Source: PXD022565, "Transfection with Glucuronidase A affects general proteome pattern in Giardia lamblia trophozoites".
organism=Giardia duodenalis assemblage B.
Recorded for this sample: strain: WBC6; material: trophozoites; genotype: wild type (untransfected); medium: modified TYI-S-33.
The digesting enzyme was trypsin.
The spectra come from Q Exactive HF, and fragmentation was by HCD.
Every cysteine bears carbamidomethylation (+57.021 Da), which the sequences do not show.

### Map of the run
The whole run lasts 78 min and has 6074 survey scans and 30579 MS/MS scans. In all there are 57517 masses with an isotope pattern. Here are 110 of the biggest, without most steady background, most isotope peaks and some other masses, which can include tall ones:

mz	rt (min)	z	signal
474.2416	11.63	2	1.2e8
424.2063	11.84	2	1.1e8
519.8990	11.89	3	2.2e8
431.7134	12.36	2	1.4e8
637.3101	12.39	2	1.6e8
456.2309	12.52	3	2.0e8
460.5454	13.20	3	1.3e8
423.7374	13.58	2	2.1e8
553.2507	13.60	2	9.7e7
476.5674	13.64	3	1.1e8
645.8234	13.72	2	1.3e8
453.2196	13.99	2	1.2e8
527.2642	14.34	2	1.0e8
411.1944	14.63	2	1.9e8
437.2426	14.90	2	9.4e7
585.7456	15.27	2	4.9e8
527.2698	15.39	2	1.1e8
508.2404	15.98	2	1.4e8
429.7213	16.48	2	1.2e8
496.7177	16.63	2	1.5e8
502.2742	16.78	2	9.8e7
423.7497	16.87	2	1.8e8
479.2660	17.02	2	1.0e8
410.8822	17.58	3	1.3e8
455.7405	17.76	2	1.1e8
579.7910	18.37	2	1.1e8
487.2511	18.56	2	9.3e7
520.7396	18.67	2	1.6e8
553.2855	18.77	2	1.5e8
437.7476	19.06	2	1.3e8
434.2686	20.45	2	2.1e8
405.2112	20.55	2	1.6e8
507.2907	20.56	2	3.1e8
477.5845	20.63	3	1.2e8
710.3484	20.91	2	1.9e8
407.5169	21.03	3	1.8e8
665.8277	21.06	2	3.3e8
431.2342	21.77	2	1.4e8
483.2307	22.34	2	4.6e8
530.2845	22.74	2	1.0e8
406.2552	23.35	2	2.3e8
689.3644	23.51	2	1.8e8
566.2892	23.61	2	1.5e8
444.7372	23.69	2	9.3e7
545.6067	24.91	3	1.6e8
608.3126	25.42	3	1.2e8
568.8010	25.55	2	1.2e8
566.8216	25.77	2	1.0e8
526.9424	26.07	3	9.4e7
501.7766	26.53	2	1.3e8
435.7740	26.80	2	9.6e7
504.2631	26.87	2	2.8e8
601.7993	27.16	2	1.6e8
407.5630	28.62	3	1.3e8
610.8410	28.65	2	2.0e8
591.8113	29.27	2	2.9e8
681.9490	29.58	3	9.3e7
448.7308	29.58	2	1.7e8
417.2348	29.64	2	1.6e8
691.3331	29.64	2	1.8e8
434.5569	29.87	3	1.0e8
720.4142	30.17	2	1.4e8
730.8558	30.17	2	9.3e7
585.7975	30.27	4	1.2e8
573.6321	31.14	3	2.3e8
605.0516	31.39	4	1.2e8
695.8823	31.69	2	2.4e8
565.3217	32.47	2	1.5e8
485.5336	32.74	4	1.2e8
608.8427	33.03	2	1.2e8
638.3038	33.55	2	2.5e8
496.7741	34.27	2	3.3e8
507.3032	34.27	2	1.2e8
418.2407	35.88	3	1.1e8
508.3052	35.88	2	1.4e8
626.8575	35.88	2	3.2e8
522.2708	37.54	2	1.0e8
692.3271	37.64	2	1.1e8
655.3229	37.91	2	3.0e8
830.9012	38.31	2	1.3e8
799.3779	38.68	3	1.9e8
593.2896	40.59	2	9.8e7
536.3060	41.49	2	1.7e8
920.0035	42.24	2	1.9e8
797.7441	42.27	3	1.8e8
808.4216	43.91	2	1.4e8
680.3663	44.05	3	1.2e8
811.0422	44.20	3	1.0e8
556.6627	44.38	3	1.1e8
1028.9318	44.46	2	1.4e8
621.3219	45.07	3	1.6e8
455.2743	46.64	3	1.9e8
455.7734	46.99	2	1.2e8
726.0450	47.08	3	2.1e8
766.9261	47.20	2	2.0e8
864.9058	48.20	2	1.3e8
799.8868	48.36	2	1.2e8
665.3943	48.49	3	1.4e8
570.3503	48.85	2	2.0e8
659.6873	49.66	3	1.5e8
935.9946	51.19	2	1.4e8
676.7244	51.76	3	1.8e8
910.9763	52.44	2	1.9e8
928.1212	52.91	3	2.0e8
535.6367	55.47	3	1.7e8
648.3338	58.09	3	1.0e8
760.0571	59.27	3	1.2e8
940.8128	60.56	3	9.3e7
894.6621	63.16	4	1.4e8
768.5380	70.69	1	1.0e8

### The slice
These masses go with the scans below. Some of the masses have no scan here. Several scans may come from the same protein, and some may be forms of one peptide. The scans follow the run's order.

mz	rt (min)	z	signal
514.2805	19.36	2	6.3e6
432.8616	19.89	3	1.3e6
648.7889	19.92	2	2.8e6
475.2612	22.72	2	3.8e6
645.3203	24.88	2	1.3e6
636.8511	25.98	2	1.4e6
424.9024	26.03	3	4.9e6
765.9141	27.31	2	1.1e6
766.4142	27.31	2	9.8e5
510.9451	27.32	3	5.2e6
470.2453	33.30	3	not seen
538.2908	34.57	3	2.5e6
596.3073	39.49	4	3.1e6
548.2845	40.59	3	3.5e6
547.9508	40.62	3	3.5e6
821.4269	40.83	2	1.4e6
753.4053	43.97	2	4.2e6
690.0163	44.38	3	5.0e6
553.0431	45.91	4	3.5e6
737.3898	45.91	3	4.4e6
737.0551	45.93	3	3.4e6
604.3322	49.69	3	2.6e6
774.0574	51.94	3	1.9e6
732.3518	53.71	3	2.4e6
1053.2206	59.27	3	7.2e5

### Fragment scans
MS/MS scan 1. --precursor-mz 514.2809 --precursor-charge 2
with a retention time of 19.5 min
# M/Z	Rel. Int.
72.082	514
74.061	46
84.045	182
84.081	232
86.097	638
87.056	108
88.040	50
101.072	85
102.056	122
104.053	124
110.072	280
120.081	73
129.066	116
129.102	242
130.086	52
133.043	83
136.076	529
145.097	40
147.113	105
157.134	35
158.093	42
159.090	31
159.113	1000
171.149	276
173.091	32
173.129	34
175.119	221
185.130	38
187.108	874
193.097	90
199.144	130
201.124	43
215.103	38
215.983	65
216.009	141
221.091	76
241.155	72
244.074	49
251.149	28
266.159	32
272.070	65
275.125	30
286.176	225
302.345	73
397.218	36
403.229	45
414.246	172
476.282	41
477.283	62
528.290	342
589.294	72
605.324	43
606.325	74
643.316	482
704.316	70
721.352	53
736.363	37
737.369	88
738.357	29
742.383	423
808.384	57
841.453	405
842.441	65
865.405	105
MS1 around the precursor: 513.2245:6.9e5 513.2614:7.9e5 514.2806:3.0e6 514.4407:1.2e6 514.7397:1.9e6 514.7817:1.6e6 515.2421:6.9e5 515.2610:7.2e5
What it could be: {"SVVVDNPAAR": 0.99}
Source protein: CCT-beta (QR46_4796, A0A132NMI2)
Assignments:
  175.119 y(1)
  414.246 y(4)
  528.290 y(5)
  643.316 y(6)
  742.383 y(7)
  841.453 y(8)
  187.108 b(2)
  286.176 b(3)
  158.093 y(1)-NH3
  397.218 y(4)-NH3
  159.113 a(2)
  171.149 int(VV-CO)
  199.144 int(VV)
  215.103 int(VD)
  72.082 imm. V
  87.056 imm. N
  88.040 imm. D

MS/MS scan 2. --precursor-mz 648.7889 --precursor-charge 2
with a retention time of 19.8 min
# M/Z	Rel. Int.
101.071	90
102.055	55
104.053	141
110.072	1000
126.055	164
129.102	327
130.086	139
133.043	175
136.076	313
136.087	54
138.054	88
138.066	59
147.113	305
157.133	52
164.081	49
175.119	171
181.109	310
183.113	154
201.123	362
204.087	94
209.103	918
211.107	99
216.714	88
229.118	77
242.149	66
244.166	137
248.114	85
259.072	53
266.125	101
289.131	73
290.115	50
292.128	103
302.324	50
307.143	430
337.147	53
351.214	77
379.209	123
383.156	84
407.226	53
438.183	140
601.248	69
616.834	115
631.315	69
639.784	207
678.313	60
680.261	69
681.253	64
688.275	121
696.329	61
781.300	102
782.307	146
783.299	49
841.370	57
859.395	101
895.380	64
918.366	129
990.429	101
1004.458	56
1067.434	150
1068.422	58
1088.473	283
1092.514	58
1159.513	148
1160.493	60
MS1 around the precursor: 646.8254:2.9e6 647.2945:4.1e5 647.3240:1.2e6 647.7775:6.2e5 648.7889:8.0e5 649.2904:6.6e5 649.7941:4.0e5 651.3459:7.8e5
What it could be: {"HAGITESYMCK": 0.99}
Source protein: CCT-beta (QR46_4796, A0A132NMI2)
Assignments:
  147.113 y(1)
  307.143 y(2)
  438.183 y(3)
  601.248 y(4)
  688.275 y(5)
  918.366 y(7)
  1088.473 y(9)
  1159.513 y(10)
  209.103 b(2)
  266.125 b(3)
  379.209 b(4)
  696.329 b(7)
  859.395 b(8)
  990.429 b(9)
  129.102 y(1)-H2O
  130.086 y(1)-NH3
  289.131 y(2)-H2O
  290.115 y(2)-NH3
  248.114 b(3)-H2O
  678.313 b(7)-H2O
  181.109 a(2)
  351.214 a(4)
  639.784 prec-H2O^2
  242.149 int(AGI)
  102.055 imm. E
  104.053 imm. M
  110.072 imm. H
  133.043 imm. C(cam)
  136.076 imm. Y

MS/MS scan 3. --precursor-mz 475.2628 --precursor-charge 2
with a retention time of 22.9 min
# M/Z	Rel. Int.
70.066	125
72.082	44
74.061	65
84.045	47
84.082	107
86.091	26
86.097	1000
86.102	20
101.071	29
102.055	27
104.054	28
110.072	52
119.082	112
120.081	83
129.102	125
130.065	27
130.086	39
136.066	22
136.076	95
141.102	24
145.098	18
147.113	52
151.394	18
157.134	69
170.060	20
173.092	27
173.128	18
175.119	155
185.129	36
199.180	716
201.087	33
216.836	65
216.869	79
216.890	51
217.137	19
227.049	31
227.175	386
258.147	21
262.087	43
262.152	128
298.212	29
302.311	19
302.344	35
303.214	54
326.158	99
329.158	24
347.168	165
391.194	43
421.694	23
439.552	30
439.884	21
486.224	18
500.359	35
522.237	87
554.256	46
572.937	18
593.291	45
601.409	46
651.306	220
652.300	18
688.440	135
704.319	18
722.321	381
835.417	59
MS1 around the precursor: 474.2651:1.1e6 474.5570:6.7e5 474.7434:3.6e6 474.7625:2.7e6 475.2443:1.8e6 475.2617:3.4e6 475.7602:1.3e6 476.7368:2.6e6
What it could be: {"ILAPYESR selected as M+1": 0.90, "TCSTIVLR": 0.05}
Different peptides fit this precursor.
Assignments (top candidate):
  175.119 y(1)
  262.152 y(2)
  391.194 y(3)
  554.256 y(4)
  651.306 y(5)
  326.158 y(5)^2
  227.175 b(2)
  298.212 b(3)
  199.180 a(2)
  157.134 int(LA-CO)
  185.129 int(LA)
  70.066 imm. P
  84.045 imm. E-H2O
  86.097 imm. L/I
  102.055 imm. E
  136.076 imm. Y

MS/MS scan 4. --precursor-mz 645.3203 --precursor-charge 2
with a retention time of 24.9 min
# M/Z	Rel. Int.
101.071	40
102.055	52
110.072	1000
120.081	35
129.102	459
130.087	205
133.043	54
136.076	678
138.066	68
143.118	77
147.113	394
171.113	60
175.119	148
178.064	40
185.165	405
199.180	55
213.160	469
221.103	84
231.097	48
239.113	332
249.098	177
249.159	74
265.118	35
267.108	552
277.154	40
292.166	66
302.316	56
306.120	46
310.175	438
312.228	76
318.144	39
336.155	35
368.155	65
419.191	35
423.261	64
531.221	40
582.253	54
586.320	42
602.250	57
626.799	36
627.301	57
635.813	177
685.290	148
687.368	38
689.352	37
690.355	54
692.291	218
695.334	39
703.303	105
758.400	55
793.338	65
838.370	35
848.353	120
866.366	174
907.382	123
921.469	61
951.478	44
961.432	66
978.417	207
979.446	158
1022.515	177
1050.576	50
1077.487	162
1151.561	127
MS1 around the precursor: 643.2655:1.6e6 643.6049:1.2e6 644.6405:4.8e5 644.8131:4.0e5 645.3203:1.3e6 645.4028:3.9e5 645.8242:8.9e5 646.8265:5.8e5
What it could be: {"VLVANTPMDSDK": 0.90}
Source protein: CCT-beta (QR46_4796, A0A132NMI2)
Assignments:
  147.113 y(1)
  692.291 y(6)
  793.338 y(7)
  907.382 y(8)
  978.417 y(9)
  1077.487 y(10)
  213.160 b(2)
  312.228 b(3)
  129.102 y(1)-H2O
  130.087 y(1)-NH3
  185.165 a(2)
Another precursor seems to contribute: HETYATYIYK [z=2] - b(2) 267.108, y(2) 310.175, b(3) 368.155, y(3) 423.261, b(4) 531.221, y(4) 586.320, y(5) 687.368, b(6) 703.303, b(7) 866.366, y(7) 921.469, b(8) 979.446, y(8) 1022.515, y(9) 1151.561

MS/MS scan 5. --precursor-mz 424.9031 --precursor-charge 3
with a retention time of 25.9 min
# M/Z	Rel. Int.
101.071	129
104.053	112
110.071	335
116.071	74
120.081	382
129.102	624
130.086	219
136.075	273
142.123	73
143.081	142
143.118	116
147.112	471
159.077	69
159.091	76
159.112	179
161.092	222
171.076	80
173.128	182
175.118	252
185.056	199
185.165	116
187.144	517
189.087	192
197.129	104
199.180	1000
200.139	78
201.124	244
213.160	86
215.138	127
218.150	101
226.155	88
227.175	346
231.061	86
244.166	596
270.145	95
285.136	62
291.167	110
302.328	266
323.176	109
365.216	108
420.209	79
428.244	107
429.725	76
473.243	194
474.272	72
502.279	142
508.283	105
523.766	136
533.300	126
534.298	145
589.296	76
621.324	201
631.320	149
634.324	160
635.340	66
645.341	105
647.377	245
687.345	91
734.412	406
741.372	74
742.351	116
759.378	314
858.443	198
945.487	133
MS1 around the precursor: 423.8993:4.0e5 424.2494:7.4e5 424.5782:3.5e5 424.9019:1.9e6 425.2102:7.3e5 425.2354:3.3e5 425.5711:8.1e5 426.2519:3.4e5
What it could be: {"ILTSVQEHFAK": 0.99}
Source protein: CCT-beta (QR46_4796, A0A132NMI2)
Assignments:
  147.112 y(1)
  218.150 y(2)
  365.216 y(3)
  502.279 y(4)
  631.320 y(5)
  759.378 y(6)
  858.443 y(7)
  429.725 y(7)^2
  945.487 y(8)
  473.243 y(8)^2
  523.766 y(9)^2
  227.175 b(2)
  129.102 y(1)-H2O
  130.086 y(1)-NH3
  200.139 y(2)-H2O
  201.124 y(2)-NH3
  741.372 y(6)-H2O
  742.351 y(6)-NH3
  199.180 a(2)
  101.071 imm. Q
  110.071 imm. H
  120.081 imm. F

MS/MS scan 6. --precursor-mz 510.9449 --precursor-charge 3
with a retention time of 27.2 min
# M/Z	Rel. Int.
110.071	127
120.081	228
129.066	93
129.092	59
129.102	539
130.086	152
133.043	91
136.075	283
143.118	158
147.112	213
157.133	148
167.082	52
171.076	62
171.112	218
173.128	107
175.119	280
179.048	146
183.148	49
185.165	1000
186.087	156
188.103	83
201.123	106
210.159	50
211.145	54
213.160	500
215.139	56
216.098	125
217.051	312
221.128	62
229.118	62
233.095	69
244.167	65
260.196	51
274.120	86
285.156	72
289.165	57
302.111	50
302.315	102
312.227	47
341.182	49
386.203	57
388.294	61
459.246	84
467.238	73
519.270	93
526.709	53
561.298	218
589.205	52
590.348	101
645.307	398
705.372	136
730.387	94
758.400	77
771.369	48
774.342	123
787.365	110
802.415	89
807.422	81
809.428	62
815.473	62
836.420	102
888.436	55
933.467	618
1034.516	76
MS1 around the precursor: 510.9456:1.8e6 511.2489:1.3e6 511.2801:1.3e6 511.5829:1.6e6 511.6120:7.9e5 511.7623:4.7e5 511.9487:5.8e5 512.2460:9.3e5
Compared with scan 4, the neutral mass is about 241.19 Da heavier. Recurring here: scan 4's b(2), b(3) and y(1). Moved by the same mass: that scan's y(6) to 933.467 (y(8) here), y(7) to 1034.516 (y(9) here).
What it could be: {"VLVANTPMDSDKIK": 0.99}
Source protein: CCT-beta (QR46_4796, A0A132NMI2)
Assignments:
  147.112 y(1)
  260.196 y(2)
  388.294 y(3)
  590.348 y(5)
  705.372 y(6)
  836.420 y(7)
  933.467 y(8)
  467.238 y(8)^2
  1034.516 y(9)
  213.160 b(2)
  312.227 b(3)
  129.102 y(1)-H2O
  130.086 y(1)-NH3
  809.428 b(8)-NH3
  185.165 a(2)
  285.156 int(VAN)
  386.203 int(VANT)

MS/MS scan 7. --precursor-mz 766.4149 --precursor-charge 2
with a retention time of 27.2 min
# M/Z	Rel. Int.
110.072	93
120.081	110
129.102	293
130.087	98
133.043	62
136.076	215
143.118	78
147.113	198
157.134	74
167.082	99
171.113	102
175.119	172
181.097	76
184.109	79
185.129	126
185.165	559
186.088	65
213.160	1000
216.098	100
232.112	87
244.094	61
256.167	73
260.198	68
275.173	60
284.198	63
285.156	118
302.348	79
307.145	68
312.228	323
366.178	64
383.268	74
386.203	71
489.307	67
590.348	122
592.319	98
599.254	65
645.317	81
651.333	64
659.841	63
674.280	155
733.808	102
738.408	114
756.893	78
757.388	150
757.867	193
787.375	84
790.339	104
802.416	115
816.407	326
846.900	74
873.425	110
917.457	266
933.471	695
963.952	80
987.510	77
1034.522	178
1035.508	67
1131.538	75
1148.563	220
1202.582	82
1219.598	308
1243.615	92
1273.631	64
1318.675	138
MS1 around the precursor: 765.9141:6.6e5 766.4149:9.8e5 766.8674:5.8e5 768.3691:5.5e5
What it could be: {"VLVANTPMDSDKIK selected as M+1": 0.99}
Source protein: CCT-beta (QR46_4796, A0A132NMI2)
Assignments:
  147.113 y(1)
  260.198 y(2)
  590.348 y(5)
  933.471 y(8)
  1034.522 y(9)
  1148.563 y(10)
  1219.598 y(11)
  1318.675 y(12)
  659.841 y(12)^2
  213.160 b(2)
  312.228 b(3)
  383.268 b(4)
  129.102 y(1)-H2O
  130.087 y(1)-NH3
  1131.538 y(10)-NH3
  1202.582 y(11)-NH3
  651.333 y(12)-NH3^2
  185.165 a(2)
  143.118 int(VA-CO)
  171.113 int(VA)
  186.088 int(AN)
  216.098 int(NT)
  284.198 int(LVA)
  285.156 int(VAN)
  386.203 int(VANT)
  674.280 int(PMDSDK)

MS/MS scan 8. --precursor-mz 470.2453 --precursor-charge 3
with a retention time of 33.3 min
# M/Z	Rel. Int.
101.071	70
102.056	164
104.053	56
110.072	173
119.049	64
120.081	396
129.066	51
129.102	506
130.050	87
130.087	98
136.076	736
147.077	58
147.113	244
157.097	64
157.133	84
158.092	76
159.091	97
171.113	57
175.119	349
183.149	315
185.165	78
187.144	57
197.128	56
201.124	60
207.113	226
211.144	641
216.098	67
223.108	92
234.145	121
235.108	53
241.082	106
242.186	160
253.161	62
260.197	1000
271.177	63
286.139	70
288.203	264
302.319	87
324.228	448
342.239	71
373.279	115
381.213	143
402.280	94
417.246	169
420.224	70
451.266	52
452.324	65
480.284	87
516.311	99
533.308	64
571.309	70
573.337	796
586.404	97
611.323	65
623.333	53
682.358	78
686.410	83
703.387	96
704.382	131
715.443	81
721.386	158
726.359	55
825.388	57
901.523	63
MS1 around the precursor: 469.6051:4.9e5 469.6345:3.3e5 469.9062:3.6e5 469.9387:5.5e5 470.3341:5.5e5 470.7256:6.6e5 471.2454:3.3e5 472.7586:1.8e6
What it could be: {"YSQEWEAIVKR": 0.99}
Assignments:
  175.119 y(1)
  402.280 y(3)
  586.404 y(5)
  715.443 y(6)
  901.523 y(7)
  451.266 y(7)^2
  623.333 y(10)^2
  158.092 y(1)-NH3
  571.309 y(9)-NH3^2
  223.108 a(2)
  101.071 imm. Q
  102.056 imm. E
  136.076 imm. Y
  159.091 imm. W

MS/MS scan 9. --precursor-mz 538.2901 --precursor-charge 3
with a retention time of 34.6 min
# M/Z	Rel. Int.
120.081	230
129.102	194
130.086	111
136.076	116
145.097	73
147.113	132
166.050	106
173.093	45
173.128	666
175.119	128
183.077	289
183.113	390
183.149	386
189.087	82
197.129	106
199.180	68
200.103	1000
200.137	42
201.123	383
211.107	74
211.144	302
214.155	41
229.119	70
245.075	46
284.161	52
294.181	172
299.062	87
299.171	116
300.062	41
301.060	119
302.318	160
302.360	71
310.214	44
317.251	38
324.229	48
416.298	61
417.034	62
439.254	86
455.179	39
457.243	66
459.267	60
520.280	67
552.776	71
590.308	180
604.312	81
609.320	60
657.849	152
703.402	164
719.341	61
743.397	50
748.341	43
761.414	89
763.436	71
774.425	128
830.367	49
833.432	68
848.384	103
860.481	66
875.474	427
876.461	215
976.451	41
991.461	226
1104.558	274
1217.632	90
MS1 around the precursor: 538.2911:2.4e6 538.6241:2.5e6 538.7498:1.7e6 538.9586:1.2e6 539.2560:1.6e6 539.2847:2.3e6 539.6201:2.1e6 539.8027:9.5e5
What it could be: {"AQVPLLDDSEELRK": 0.99}
Assignments:
  147.113 y(1)
  416.298 y(3)
  761.414 y(6)
  991.461 y(8)
  1104.558 y(9)
  552.776 y(9)^2
  1217.632 y(10)
  609.320 y(10)^2
  657.849 y(11)^2
  200.103 b(2)
  299.171 b(3)
  129.102 y(1)-H2O
  130.086 y(1)-NH3
  200.137 y(3)-NH3^2
  743.397 y(6)-H2O
  183.077 b(2)-NH3
  310.214 int(VPL)
  324.229 int(PLL)
  439.254 int(PLLD)
Another precursor seems to contribute: TVTALMNAVR [z=2] - y(1) 175.119, b(2) 201.123, y(4) 459.267, y(5) 590.308, y(7) 774.425, y(8) 875.474

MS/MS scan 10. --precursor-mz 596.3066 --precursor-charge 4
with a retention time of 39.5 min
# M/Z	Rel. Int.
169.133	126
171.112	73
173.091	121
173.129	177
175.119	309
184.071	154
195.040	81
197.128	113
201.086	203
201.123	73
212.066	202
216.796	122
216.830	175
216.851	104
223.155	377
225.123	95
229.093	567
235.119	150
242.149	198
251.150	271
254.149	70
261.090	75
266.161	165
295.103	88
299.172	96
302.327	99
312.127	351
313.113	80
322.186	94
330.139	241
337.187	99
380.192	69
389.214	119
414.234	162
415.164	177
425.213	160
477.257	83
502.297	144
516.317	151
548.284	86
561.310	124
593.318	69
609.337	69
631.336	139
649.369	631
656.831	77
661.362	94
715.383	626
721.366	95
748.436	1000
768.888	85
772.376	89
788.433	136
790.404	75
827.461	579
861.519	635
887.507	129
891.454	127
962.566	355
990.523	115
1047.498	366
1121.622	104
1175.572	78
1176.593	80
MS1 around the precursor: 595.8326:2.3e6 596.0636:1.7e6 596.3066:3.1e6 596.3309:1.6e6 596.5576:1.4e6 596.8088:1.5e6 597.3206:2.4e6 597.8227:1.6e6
What it could be: {"LQQAMEALAIHKPDNPCGFLK selected as M+1": 0.70}
Assignments:
  721.366 y(6)
  1047.498 y(9)
  1175.572 y(10)
  656.831 y(11)^2
  242.149 b(2)
  772.376 b(7)
  225.123 b(2)-NH3

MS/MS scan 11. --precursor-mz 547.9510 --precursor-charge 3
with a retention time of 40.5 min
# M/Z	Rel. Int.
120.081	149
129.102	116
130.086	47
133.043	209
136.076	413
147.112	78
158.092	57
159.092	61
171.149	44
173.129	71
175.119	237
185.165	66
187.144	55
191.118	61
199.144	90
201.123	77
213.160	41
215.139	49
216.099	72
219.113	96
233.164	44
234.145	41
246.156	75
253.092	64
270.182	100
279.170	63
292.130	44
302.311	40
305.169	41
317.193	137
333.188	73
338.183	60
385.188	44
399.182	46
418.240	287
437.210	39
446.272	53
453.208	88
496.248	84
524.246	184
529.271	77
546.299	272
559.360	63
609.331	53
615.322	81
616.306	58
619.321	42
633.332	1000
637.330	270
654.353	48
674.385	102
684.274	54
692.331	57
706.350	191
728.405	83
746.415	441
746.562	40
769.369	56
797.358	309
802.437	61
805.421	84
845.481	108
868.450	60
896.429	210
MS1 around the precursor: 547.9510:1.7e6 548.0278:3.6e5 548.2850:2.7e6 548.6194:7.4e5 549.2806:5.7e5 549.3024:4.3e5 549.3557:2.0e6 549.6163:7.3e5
What it could be: {"SLHDALCVLSQTAAR": 0.99}
Source protein: CCT-beta (QR46_4796, A0A132NMI2)
Assignments:
  175.119 y(1)
  246.156 y(2)
  317.193 y(3)
  418.240 y(4)
  546.299 y(5)
  633.332 y(6)
  746.415 y(7)
  845.481 y(8)
  201.123 b(2)
  338.183 b(3)
  453.208 b(4)
  524.246 b(5)
  637.330 b(6)
  797.358 b(7)
  399.182 b(7)^2
  896.429 b(8)
  158.092 y(1)-NH3
  529.271 y(5)-NH3
  615.322 y(6)-H2O
  616.306 y(6)-NH3
  728.405 y(7)-H2O
  619.321 b(6)-H2O
  173.129 a(2)
  496.248 a(5)
  609.331 a(6)
  769.369 a(7)
  185.165 int(VL-CO)
  213.160 int(VL)
  216.099 int(SQ)
  253.092 int(HD)
  133.043 imm. C(cam)

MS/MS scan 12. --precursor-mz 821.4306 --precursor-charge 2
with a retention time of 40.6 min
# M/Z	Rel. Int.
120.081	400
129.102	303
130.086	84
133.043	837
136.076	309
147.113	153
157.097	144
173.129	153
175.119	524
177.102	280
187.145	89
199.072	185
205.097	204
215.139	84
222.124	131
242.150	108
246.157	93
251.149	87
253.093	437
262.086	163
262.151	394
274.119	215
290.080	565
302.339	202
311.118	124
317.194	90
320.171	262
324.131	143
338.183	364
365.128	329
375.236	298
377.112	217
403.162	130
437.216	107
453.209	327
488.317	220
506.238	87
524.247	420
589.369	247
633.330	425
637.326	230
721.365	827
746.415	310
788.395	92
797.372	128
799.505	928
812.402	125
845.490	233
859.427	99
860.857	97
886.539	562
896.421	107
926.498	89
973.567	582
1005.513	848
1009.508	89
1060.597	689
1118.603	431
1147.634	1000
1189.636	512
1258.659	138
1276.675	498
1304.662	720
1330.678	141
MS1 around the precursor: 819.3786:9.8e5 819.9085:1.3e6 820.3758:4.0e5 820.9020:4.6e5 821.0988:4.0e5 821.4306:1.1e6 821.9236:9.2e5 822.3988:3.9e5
The same neutral mass as scan 11, at another charge and at about the same time. Recurring here: that scan's b(6), b(8), y(1), y(2), y(3), y(6), y(7) and y(8).
What it could be: {"SLHDALCVLSQTAAR": 0.90}
Source protein: CCT-beta (QR46_4796, A0A132NMI2)
Assignments:
  175.119 y(1)
  246.157 y(2)
  317.194 y(3)
  633.330 y(6)
  746.415 y(7)
  845.490 y(8)
  1005.513 y(9)
  1118.603 y(10)
  1189.636 y(11)
  1304.662 y(12)
  721.365 y(13)^2
  338.183 b(3)
  453.209 b(4)
  524.247 b(5)
  637.326 b(6)
  896.421 b(8)
  1009.508 b(9)
  320.171 b(3)-H2O
  506.238 b(5)-H2O
  173.129 a(2)
  324.131 int(HDA)
  437.216 int(LHDA)
  133.043 imm. C(cam)

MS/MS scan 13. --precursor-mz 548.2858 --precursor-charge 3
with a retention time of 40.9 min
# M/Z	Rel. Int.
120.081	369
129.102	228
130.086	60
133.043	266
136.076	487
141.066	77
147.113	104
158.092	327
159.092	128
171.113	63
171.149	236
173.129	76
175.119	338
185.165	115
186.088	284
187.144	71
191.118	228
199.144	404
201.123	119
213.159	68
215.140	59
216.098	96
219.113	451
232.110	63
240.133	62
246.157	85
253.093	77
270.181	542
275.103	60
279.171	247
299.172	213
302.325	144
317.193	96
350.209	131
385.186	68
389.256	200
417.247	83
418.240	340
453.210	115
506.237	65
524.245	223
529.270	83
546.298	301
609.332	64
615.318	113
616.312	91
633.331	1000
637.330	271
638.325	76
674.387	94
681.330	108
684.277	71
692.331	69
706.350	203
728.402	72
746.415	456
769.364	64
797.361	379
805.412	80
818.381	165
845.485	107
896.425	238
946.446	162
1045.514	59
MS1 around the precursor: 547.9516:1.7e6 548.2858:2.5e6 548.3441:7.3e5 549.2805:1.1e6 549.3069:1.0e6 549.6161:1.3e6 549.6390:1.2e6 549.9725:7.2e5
What it could be: {"SLHDALCVLSQTAAR selected as M+1": 0.99}
Source protein: CCT-beta (QR46_4796, A0A132NMI2)
Assignments:
  175.119 y(1)
  246.157 y(2)
  317.193 y(3)
  418.240 y(4)
  546.298 y(5)
  633.331 y(6)
  746.415 y(7)
  845.485 y(8)
  201.123 b(2)
  453.210 b(4)
  524.245 b(5)
  637.330 b(6)
  797.361 b(7)
  896.425 b(8)
  158.092 y(1)-NH3
  529.270 y(5)-NH3
  615.318 y(6)-H2O
  728.402 y(7)-H2O
  506.237 b(5)-H2O
  173.129 a(2)
  609.332 a(6)
  769.364 a(7)
  185.165 int(VL-CO)
  213.159 int(VL)
  216.098 int(SQ)
  253.093 int(HD)
  133.043 imm. C(cam)

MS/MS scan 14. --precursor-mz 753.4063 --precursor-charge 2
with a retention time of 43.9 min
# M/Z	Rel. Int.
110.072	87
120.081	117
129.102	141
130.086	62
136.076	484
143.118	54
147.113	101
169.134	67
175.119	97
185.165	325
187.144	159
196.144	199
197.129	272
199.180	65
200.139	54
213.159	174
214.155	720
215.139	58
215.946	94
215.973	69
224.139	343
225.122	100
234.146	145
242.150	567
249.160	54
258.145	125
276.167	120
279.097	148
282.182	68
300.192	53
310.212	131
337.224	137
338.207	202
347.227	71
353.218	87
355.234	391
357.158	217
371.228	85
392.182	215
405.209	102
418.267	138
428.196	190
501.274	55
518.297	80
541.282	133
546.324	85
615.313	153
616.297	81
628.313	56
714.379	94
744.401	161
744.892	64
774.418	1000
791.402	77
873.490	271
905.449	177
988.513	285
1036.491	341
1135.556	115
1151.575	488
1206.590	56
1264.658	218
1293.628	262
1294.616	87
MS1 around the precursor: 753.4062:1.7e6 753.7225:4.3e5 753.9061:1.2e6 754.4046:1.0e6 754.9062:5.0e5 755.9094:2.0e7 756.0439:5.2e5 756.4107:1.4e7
What it could be: {"QLIYDVPMQALSK": 0.99}
Source protein: CCT-beta (QR46_4796, A0A132NMI2)
Assignments:
  147.113 y(1)
  234.146 y(2)
  347.227 y(3)
  418.267 y(4)
  546.324 y(5)
  774.418 y(7)
  873.490 y(8)
  988.513 y(9)
  1151.575 y(10)
  1264.658 y(11)
  242.150 b(2)
  355.234 b(3)
  518.297 b(4)
  129.102 y(1)-H2O
  130.086 y(1)-NH3
  224.139 b(2)-H2O
  225.122 b(2)-NH3
  337.224 b(3)-H2O
  338.207 b(3)-NH3
  501.274 b(4)-NH3
  615.313 b(5)-H2O
  616.297 b(5)-NH3
  714.379 b(6)-H2O
  214.155 a(2)
  744.401 prec-H2O^2
  744.892 prec-NH3^2
  169.134 int(VP-CO)
  197.129 int(VP)
  279.097 int(YD)
  357.158 int(PMQ)
  392.182 int(IYD)
  428.196 int(PMQA)
  541.282 int(PMQAL)
  628.313 int(PMQALS)
  136.076 imm. Y

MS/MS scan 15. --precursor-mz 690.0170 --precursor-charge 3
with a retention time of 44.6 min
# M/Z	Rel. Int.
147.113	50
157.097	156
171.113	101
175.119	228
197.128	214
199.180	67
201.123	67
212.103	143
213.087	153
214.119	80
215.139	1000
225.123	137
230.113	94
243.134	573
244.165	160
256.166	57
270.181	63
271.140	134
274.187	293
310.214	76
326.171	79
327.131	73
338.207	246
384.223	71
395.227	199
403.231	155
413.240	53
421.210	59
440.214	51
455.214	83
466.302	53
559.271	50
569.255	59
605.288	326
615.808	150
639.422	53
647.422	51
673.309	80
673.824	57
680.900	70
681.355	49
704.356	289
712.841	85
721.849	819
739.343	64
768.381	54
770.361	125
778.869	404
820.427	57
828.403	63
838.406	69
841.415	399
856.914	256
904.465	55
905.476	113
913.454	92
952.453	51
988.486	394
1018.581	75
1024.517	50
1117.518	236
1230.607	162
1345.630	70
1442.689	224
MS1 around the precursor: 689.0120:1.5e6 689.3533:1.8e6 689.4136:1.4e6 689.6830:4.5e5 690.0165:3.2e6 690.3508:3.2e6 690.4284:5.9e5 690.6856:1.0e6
What it could be: {"ELIGVNPDLEFHVSDEVR": 0.99}
Assignments:
  175.119 y(1)
  274.187 y(2)
  403.231 y(3)
  605.288 y(5)
  704.356 y(6)
  841.415 y(7)
  421.210 y(7)^2
  988.486 y(8)
  1117.518 y(9)
  559.271 y(9)^2
  1230.607 y(10)
  615.808 y(10)^2
  1345.630 y(11)
  1442.689 y(12)
  721.849 y(12)^2
  778.869 y(13)^2
  828.403 y(14)^2
  856.914 y(15)^2
  913.454 y(16)^2
  243.134 b(2)
  413.240 b(4)
  712.841 y(12)-H2O^2
  770.361 y(13)-NH3^2
  225.123 b(2)-H2O
  338.207 b(3)-H2O
  395.227 b(4)-H2O
  215.139 a(2)
  157.097 int(GV)
  171.113 int(IG)
  212.103 int(NP)
  213.087 int(PD)
  214.119 int(VN)
  270.181 int(IGV)
  271.140 int(GVN)
  326.171 int(PDL)
  327.131 int(NPD)
  384.223 int(IGVN)
  440.214 int(NPDL)
  455.214 int(PDLE)
  739.343 int(PDLEFH)

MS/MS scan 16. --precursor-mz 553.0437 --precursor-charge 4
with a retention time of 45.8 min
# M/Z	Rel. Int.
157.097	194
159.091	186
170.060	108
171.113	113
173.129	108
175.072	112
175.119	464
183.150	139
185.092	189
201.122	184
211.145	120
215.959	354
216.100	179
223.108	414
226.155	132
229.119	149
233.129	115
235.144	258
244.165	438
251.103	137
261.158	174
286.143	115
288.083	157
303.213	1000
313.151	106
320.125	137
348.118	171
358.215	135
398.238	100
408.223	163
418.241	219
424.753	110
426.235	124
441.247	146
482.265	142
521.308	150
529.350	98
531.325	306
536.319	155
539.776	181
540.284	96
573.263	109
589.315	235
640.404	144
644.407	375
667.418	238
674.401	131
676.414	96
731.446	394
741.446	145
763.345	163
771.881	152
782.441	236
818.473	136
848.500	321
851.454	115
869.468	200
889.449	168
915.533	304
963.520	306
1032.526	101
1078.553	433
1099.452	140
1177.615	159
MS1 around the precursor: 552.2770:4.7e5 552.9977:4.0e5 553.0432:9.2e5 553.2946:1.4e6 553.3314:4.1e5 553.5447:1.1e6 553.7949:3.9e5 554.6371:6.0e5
What it could be: {"KPGGTLLDSYVDDGFLLDKR": 0.99}
Source protein: CCT-beta (QR46_4796, A0A132NMI2)
Assignments:
  175.119 y(1)
  303.213 y(2)
  418.241 y(3)
  531.325 y(4)
  644.407 y(5)
  848.500 y(7)
  424.753 y(7)^2
  963.520 y(8)
  482.265 y(8)^2
  1078.553 y(9)
  539.776 y(9)^2
  1177.615 y(10)
  589.315 y(10)^2
  771.881 y(13)^2
  226.155 b(2)
  441.247 b(5)
  667.418 b(7)
  782.441 b(8)
  869.468 b(9)
  1032.526 b(10)
  536.319 b(6)-H2O
  851.454 b(9)-H2O
  426.235 b(9)-H2O^2
  201.122 int(LD-CO)
  216.100 int(GGT)
  223.108 int(SY-CO)
  229.119 int(LD)
  251.103 int(SY)
  261.158 int(FL)
  288.083 int(DDG)
  313.151 int(PGGT)
  320.125 int(DGF)

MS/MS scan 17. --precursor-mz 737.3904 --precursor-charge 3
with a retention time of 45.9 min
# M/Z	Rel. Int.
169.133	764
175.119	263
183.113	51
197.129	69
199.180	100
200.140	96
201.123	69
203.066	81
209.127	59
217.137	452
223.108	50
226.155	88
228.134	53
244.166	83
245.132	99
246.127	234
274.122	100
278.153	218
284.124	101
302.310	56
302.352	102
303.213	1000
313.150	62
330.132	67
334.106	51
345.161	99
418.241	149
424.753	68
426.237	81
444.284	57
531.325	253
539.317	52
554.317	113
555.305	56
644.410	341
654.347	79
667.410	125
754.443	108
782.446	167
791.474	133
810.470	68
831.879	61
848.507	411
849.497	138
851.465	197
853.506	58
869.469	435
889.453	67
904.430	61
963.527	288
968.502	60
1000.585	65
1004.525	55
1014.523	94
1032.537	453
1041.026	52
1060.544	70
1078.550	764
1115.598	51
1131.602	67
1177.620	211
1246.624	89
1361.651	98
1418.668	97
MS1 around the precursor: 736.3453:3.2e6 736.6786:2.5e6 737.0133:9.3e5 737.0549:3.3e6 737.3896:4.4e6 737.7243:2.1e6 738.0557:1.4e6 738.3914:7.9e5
What it could be: {"KPGGTLLDSYVDDGFLLDKR selected as M+1": 0.99}
Source protein: CCT-beta (QR46_4796, A0A132NMI2)
Assignments:
  175.119 y(1)
  303.213 y(2)
  418.241 y(3)
  531.325 y(4)
  644.410 y(5)
  791.474 y(6)
  848.507 y(7)
  424.753 y(7)^2
  963.527 y(8)
  1078.550 y(9)
  1177.620 y(10)
  1041.026 y(19)^2
  226.155 b(2)
  667.410 b(7)
  782.446 b(8)
  869.469 b(9)
  1032.537 b(10)
  1131.602 b(11)
  1246.624 b(12)
  1361.651 b(13)
  1418.668 b(14)
  1060.544 y(9)-H2O
  209.127 b(2)-NH3
  851.465 b(9)-H2O
  426.237 b(9)-H2O^2
  1014.523 b(10)-H2O
  754.443 a(8)
  203.066 int(DS)
  313.150 int(PGGT)
  330.132 int(VDD)
  539.317 int(PGGTLL)

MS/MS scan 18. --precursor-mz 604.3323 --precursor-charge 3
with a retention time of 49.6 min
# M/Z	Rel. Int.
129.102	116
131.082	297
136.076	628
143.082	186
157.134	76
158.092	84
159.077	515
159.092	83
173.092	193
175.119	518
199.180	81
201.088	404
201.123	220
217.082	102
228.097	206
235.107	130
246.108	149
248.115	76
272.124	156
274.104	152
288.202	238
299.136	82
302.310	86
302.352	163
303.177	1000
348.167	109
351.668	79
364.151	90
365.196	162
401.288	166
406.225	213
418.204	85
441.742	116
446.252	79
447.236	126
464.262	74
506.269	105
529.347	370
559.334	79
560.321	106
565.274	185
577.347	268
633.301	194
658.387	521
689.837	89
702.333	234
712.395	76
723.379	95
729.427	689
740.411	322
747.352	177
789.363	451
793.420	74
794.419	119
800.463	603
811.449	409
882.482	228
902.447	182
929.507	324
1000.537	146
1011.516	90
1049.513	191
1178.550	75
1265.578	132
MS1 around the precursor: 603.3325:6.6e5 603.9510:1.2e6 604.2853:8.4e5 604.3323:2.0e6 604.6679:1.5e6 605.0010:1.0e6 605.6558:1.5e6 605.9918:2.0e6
What it could be: {"QHVVLYAAEAAEQILR": 0.99}
Source protein: CCT-beta (QR46_4796, A0A132NMI2)
Assignments:
  175.119 y(1)
  288.202 y(2)
  401.288 y(3)
  529.347 y(4)
  658.387 y(5)
  729.427 y(6)
  800.463 y(7)
  929.507 y(8)
  1000.537 y(9)
  365.196 b(3)
  464.262 b(4)
  577.347 b(5)
  740.411 b(6)
  811.449 b(7)
  406.225 b(7)^2
  882.482 b(8)
  441.742 b(8)^2
  1011.516 b(9)
  506.269 b(9)^2
  158.092 y(1)-NH3
  712.395 y(6)-NH3
  248.115 b(2)-H2O
  348.167 b(3)-NH3
  446.252 b(4)-H2O
  447.236 b(4)-NH3
  559.334 b(5)-H2O
  560.321 b(5)-NH3
  723.379 b(6)-NH3
  794.419 b(7)-NH3
  143.082 int(AA)
  173.092 int(AE-CO)
  201.088 int(AE)
  235.107 int(YA)
  272.124 int(AAE)
  136.076 imm. Y
Another precursor seems to contribute: TGSADLSEFLSHFDQR [z=3] - b(2) 159.077, b(3) 246.108, y(2) 303.177, y(3) 418.204, y(4) 565.274, y(5) 702.333, y(6) 789.363, y(7) 902.447, y(8) 1049.513

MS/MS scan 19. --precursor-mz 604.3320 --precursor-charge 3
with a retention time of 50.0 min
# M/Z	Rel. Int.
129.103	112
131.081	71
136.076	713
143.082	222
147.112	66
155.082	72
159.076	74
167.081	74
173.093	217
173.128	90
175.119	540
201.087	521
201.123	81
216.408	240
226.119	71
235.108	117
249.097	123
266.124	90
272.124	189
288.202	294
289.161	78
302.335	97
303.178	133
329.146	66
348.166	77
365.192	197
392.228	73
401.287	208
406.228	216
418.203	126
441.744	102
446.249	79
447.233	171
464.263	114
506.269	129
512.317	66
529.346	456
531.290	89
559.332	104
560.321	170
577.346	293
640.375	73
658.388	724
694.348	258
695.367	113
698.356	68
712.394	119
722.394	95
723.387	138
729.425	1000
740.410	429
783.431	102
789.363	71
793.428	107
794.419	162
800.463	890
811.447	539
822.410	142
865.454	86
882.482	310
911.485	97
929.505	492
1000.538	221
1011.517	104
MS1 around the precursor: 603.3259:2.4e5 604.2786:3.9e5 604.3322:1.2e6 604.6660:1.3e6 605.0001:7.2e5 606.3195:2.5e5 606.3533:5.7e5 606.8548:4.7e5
Same precursor as scan 18 and at about the same time. Shared peaks include that scan's y(2), y(3), y(4), y(5), y(6), y(7), y(8) and y(9).
What it could be: {"QHVVLYAAEAAEQILR": 0.99}
Source protein: CCT-beta (QR46_4796, A0A132NMI2)
Assignments:
  175.119 y(1)
  288.202 y(2)
  401.287 y(3)
  529.346 y(4)
  658.388 y(5)
  729.425 y(6)
  800.463 y(7)
  929.505 y(8)
  1000.538 y(9)
  266.124 b(2)
  365.192 b(3)
  464.263 b(4)
  577.346 b(5)
  740.410 b(6)
  811.447 b(7)
  406.228 b(7)^2
  882.482 b(8)
  441.744 b(8)^2
  1011.517 b(9)
  506.269 b(9)^2
  512.317 y(4)-NH3
  640.375 y(5)-H2O
  712.394 y(6)-NH3
  783.431 y(7)-NH3
  911.485 y(8)-H2O
  249.097 b(2)-NH3
  348.166 b(3)-NH3
  446.249 b(4)-H2O
  447.233 b(4)-NH3
  559.332 b(5)-H2O
  560.321 b(5)-NH3
  722.394 b(6)-H2O
  723.387 b(6)-NH3
  793.428 b(7)-H2O
  794.419 b(7)-NH3
  865.454 b(8)-NH3
  143.082 int(AA)
  173.093 int(AE-CO)
  201.087 int(AE)
  235.108 int(YA)
  272.124 int(AAE)
  329.146 int(AEQ)
  136.076 imm. Y

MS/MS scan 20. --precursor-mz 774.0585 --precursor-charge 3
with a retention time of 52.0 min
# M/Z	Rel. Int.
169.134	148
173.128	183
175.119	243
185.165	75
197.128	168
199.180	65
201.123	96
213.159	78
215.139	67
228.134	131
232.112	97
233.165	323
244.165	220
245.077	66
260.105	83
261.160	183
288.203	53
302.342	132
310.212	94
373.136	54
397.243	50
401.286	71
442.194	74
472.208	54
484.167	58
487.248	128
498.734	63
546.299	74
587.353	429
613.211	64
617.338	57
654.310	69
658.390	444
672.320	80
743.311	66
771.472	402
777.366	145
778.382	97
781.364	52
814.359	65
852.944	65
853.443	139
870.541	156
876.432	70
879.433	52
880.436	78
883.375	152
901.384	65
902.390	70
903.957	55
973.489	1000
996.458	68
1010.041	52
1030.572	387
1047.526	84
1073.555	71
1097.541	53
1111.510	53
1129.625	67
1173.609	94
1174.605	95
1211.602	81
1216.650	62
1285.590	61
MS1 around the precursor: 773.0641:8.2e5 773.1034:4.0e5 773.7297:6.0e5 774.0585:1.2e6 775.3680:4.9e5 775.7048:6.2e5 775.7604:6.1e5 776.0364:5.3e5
What it could be: {"VQDETVGDGTTSVCVLAGEILR selected as M+1": 0.99}
Source protein: CCT-beta (QR46_4796, A0A132NMI2)
Assignments:
  175.119 y(1)
  288.203 y(2)
  401.286 y(3)
  587.353 y(5)
  658.390 y(6)
  771.472 y(7)
  870.541 y(8)
  1030.572 y(9)
  228.134 b(2)
  472.208 b(4)
  672.320 b(6)
  901.384 b(9)
  654.310 b(6)-H2O
  883.375 b(9)-H2O
  373.136 int(QDE)
  902.390 b(9) 13C

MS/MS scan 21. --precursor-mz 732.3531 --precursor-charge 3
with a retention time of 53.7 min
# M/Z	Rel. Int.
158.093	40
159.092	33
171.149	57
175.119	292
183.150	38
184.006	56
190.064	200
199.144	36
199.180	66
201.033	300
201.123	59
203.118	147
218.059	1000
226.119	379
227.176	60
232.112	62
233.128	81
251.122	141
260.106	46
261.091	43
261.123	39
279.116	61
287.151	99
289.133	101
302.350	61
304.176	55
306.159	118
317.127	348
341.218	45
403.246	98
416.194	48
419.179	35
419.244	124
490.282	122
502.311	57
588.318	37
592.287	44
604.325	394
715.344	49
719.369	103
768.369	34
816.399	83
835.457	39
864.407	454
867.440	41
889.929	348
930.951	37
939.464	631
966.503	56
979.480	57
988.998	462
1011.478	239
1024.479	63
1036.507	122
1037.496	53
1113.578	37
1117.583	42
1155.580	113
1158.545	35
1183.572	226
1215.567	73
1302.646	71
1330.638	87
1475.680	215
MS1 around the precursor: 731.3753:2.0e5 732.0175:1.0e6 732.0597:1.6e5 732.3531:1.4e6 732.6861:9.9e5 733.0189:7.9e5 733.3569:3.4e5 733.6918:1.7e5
What it could be: {"GCVVFRPYGFFMENAIMR selected as M+1": 0.99}
Assignments:
  175.119 y(1)
  306.159 y(2)
  419.244 y(3)
  490.282 y(4)
  604.325 y(5)
  864.407 y(7)
  1011.478 y(8)
  1158.545 y(9)
  1215.567 y(10)
  1475.680 y(12)
  816.399 y(13)^2
  889.929 y(14)^2
  939.464 y(15)^2
  988.998 y(16)^2
  218.059 b(2)
  317.127 b(3)
  416.194 b(4)
  719.369 b(6)
  979.480 b(8)
  1036.507 b(9)
  1183.572 b(10)
  592.287 b(10)^2
  1330.638 b(11)
  158.093 y(1)-NH3
  930.951 y(15)-NH3^2
  190.064 a(2)
  289.133 a(3)
  1155.580 a(10)
  1302.646 a(11)
  171.149 int(VV-CO)
  199.144 int(VV)
  232.112 int(CV-CO)
  233.128 int(PY-CO)
  251.122 int(FM-CO)
  260.106 int(CV)
  261.091 int(ME)
  261.123 int(PY)
  279.116 int(FM)
  304.176 int(FR)
  403.246 int(VFR)
  502.311 int(VVFR)

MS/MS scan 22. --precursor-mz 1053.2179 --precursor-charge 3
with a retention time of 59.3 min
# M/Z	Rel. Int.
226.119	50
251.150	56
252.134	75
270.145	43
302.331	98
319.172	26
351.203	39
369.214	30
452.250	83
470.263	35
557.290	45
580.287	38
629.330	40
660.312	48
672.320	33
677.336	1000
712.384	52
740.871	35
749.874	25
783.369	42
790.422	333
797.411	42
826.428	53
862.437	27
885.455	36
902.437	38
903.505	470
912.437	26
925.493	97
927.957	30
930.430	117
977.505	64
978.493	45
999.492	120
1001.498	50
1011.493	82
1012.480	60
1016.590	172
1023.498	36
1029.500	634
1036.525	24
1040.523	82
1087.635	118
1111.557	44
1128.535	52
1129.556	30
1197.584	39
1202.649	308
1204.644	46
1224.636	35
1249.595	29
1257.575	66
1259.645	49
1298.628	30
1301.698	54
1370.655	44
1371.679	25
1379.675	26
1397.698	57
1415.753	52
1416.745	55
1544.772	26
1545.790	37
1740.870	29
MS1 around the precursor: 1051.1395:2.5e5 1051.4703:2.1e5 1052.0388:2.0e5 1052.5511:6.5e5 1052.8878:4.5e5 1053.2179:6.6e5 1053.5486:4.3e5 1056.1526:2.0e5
What it could be: {"LHTETSNFVPATVTLENVDAIIIPGGFGSR selected as M+2": 0.90, "LHTETSNFVPATVTLEN[+0.9840]VDAIIIPGGFGSR selected as M+1": 0.10}
Deamidation and a 13C precursor both add about 1 Da.
Assignments (top candidate):
  319.172 y(3)
  580.287 y(6)
  677.336 y(7)
  790.422 y(8)
  903.505 y(9)
  452.250 y(9)^2
  1016.590 y(10)
  1087.635 y(11)
  1202.649 y(12)
  1301.698 y(13)
  1415.753 y(14)
  251.150 b(2)
  783.369 b(7)
  930.430 b(8)
  1029.500 b(9)
  1197.584 b(11)
  1298.628 b(12)
  1397.698 b(13)
  749.874 b(14)^2
  1740.870 b(16)
  927.957 b(17)^2
  977.505 b(18)^2
  660.312 y(7)-NH3
  912.437 b(8)-H2O
  1011.493 b(9)-H2O
  1012.480 b(9)-NH3
  1379.675 b(13)-H2O
  740.871 b(14)-H2O^2
  797.411 b(15)-H2O^2
  862.437 b(16)-NH3^2
  902.437 a(8)
  1001.498 a(9)
  252.134 int(PAT-H2O)
  270.145 int(PAT)
  369.214 int(VPAT)
  470.263 int(PATVT)
  1416.745 y(14) 13C

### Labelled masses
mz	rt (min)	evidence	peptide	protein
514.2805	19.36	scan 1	SVVVDNPAAR	CCT-beta (A0A132NMI2)
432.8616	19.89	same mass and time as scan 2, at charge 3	HAGITESYMCK	CCT-beta (A0A132NMI2)
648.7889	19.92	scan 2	HAGITESYMCK	CCT-beta (A0A132NMI2)
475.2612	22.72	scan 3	ILAPYESR selected as M+1	-
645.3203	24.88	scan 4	VLVANTPMDSDK	CCT-beta (A0A132NMI2)
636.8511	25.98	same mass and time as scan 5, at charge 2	ILTSVQEHFAK	CCT-beta (A0A132NMI2)
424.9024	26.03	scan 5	ILTSVQEHFAK	CCT-beta (A0A132NMI2)
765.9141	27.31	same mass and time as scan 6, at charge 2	VLVANTPMDSDKIK	CCT-beta (A0A132NMI2)
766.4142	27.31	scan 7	VLVANTPMDSDKIK selected as M+1	CCT-beta (A0A132NMI2)
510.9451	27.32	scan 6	VLVANTPMDSDKIK	CCT-beta (A0A132NMI2)
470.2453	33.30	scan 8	YSQEWEAIVKR	-
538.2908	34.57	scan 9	AQVPLLDDSEELRK	-
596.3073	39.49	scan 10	LQQAMEALAIHKPDNPCGFLK selected as M+1 (uncertain)	-
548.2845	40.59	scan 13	SLHDALCVLSQTAAR selected as M+1	CCT-beta (A0A132NMI2)
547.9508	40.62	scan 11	SLHDALCVLSQTAAR	CCT-beta (A0A132NMI2)
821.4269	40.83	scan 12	SLHDALCVLSQTAAR	CCT-beta (A0A132NMI2)
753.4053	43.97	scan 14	QLIYDVPMQALSK	CCT-beta (A0A132NMI2)
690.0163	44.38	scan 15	ELIGVNPDLEFHVSDEVR	-
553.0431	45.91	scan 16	KPGGTLLDSYVDDGFLLDKR	CCT-beta (A0A132NMI2)
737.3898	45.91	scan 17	KPGGTLLDSYVDDGFLLDKR selected as M+1	CCT-beta (A0A132NMI2)
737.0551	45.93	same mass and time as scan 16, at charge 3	KPGGTLLDSYVDDGFLLDKR	CCT-beta (A0A132NMI2)
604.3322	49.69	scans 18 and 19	QHVVLYAAEAAEQILR	CCT-beta (A0A132NMI2)
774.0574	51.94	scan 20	VQDETVGDGTTSVCVLAGEILR selected as M+1	CCT-beta (A0A132NMI2)
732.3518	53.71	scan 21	GCVVFRPYGFFMENAIMR selected as M+1	-
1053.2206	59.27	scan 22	LHTETSNFVPATVTLENVDAIIIPGGFGSR selected as M+2	-

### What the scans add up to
- Scans 1, 2, 4, 5, 6, 7, 11, 12, 13, 14, 16, 17, 18, 19 and 20: 10 peptides of CCT-beta (QR46_4796, A0A132NMI2). These scans cover residues 13-22, 30-51, 111-121, 144-163, 177-190, 234-246, 329-343 and 431-457 of its 470 residues.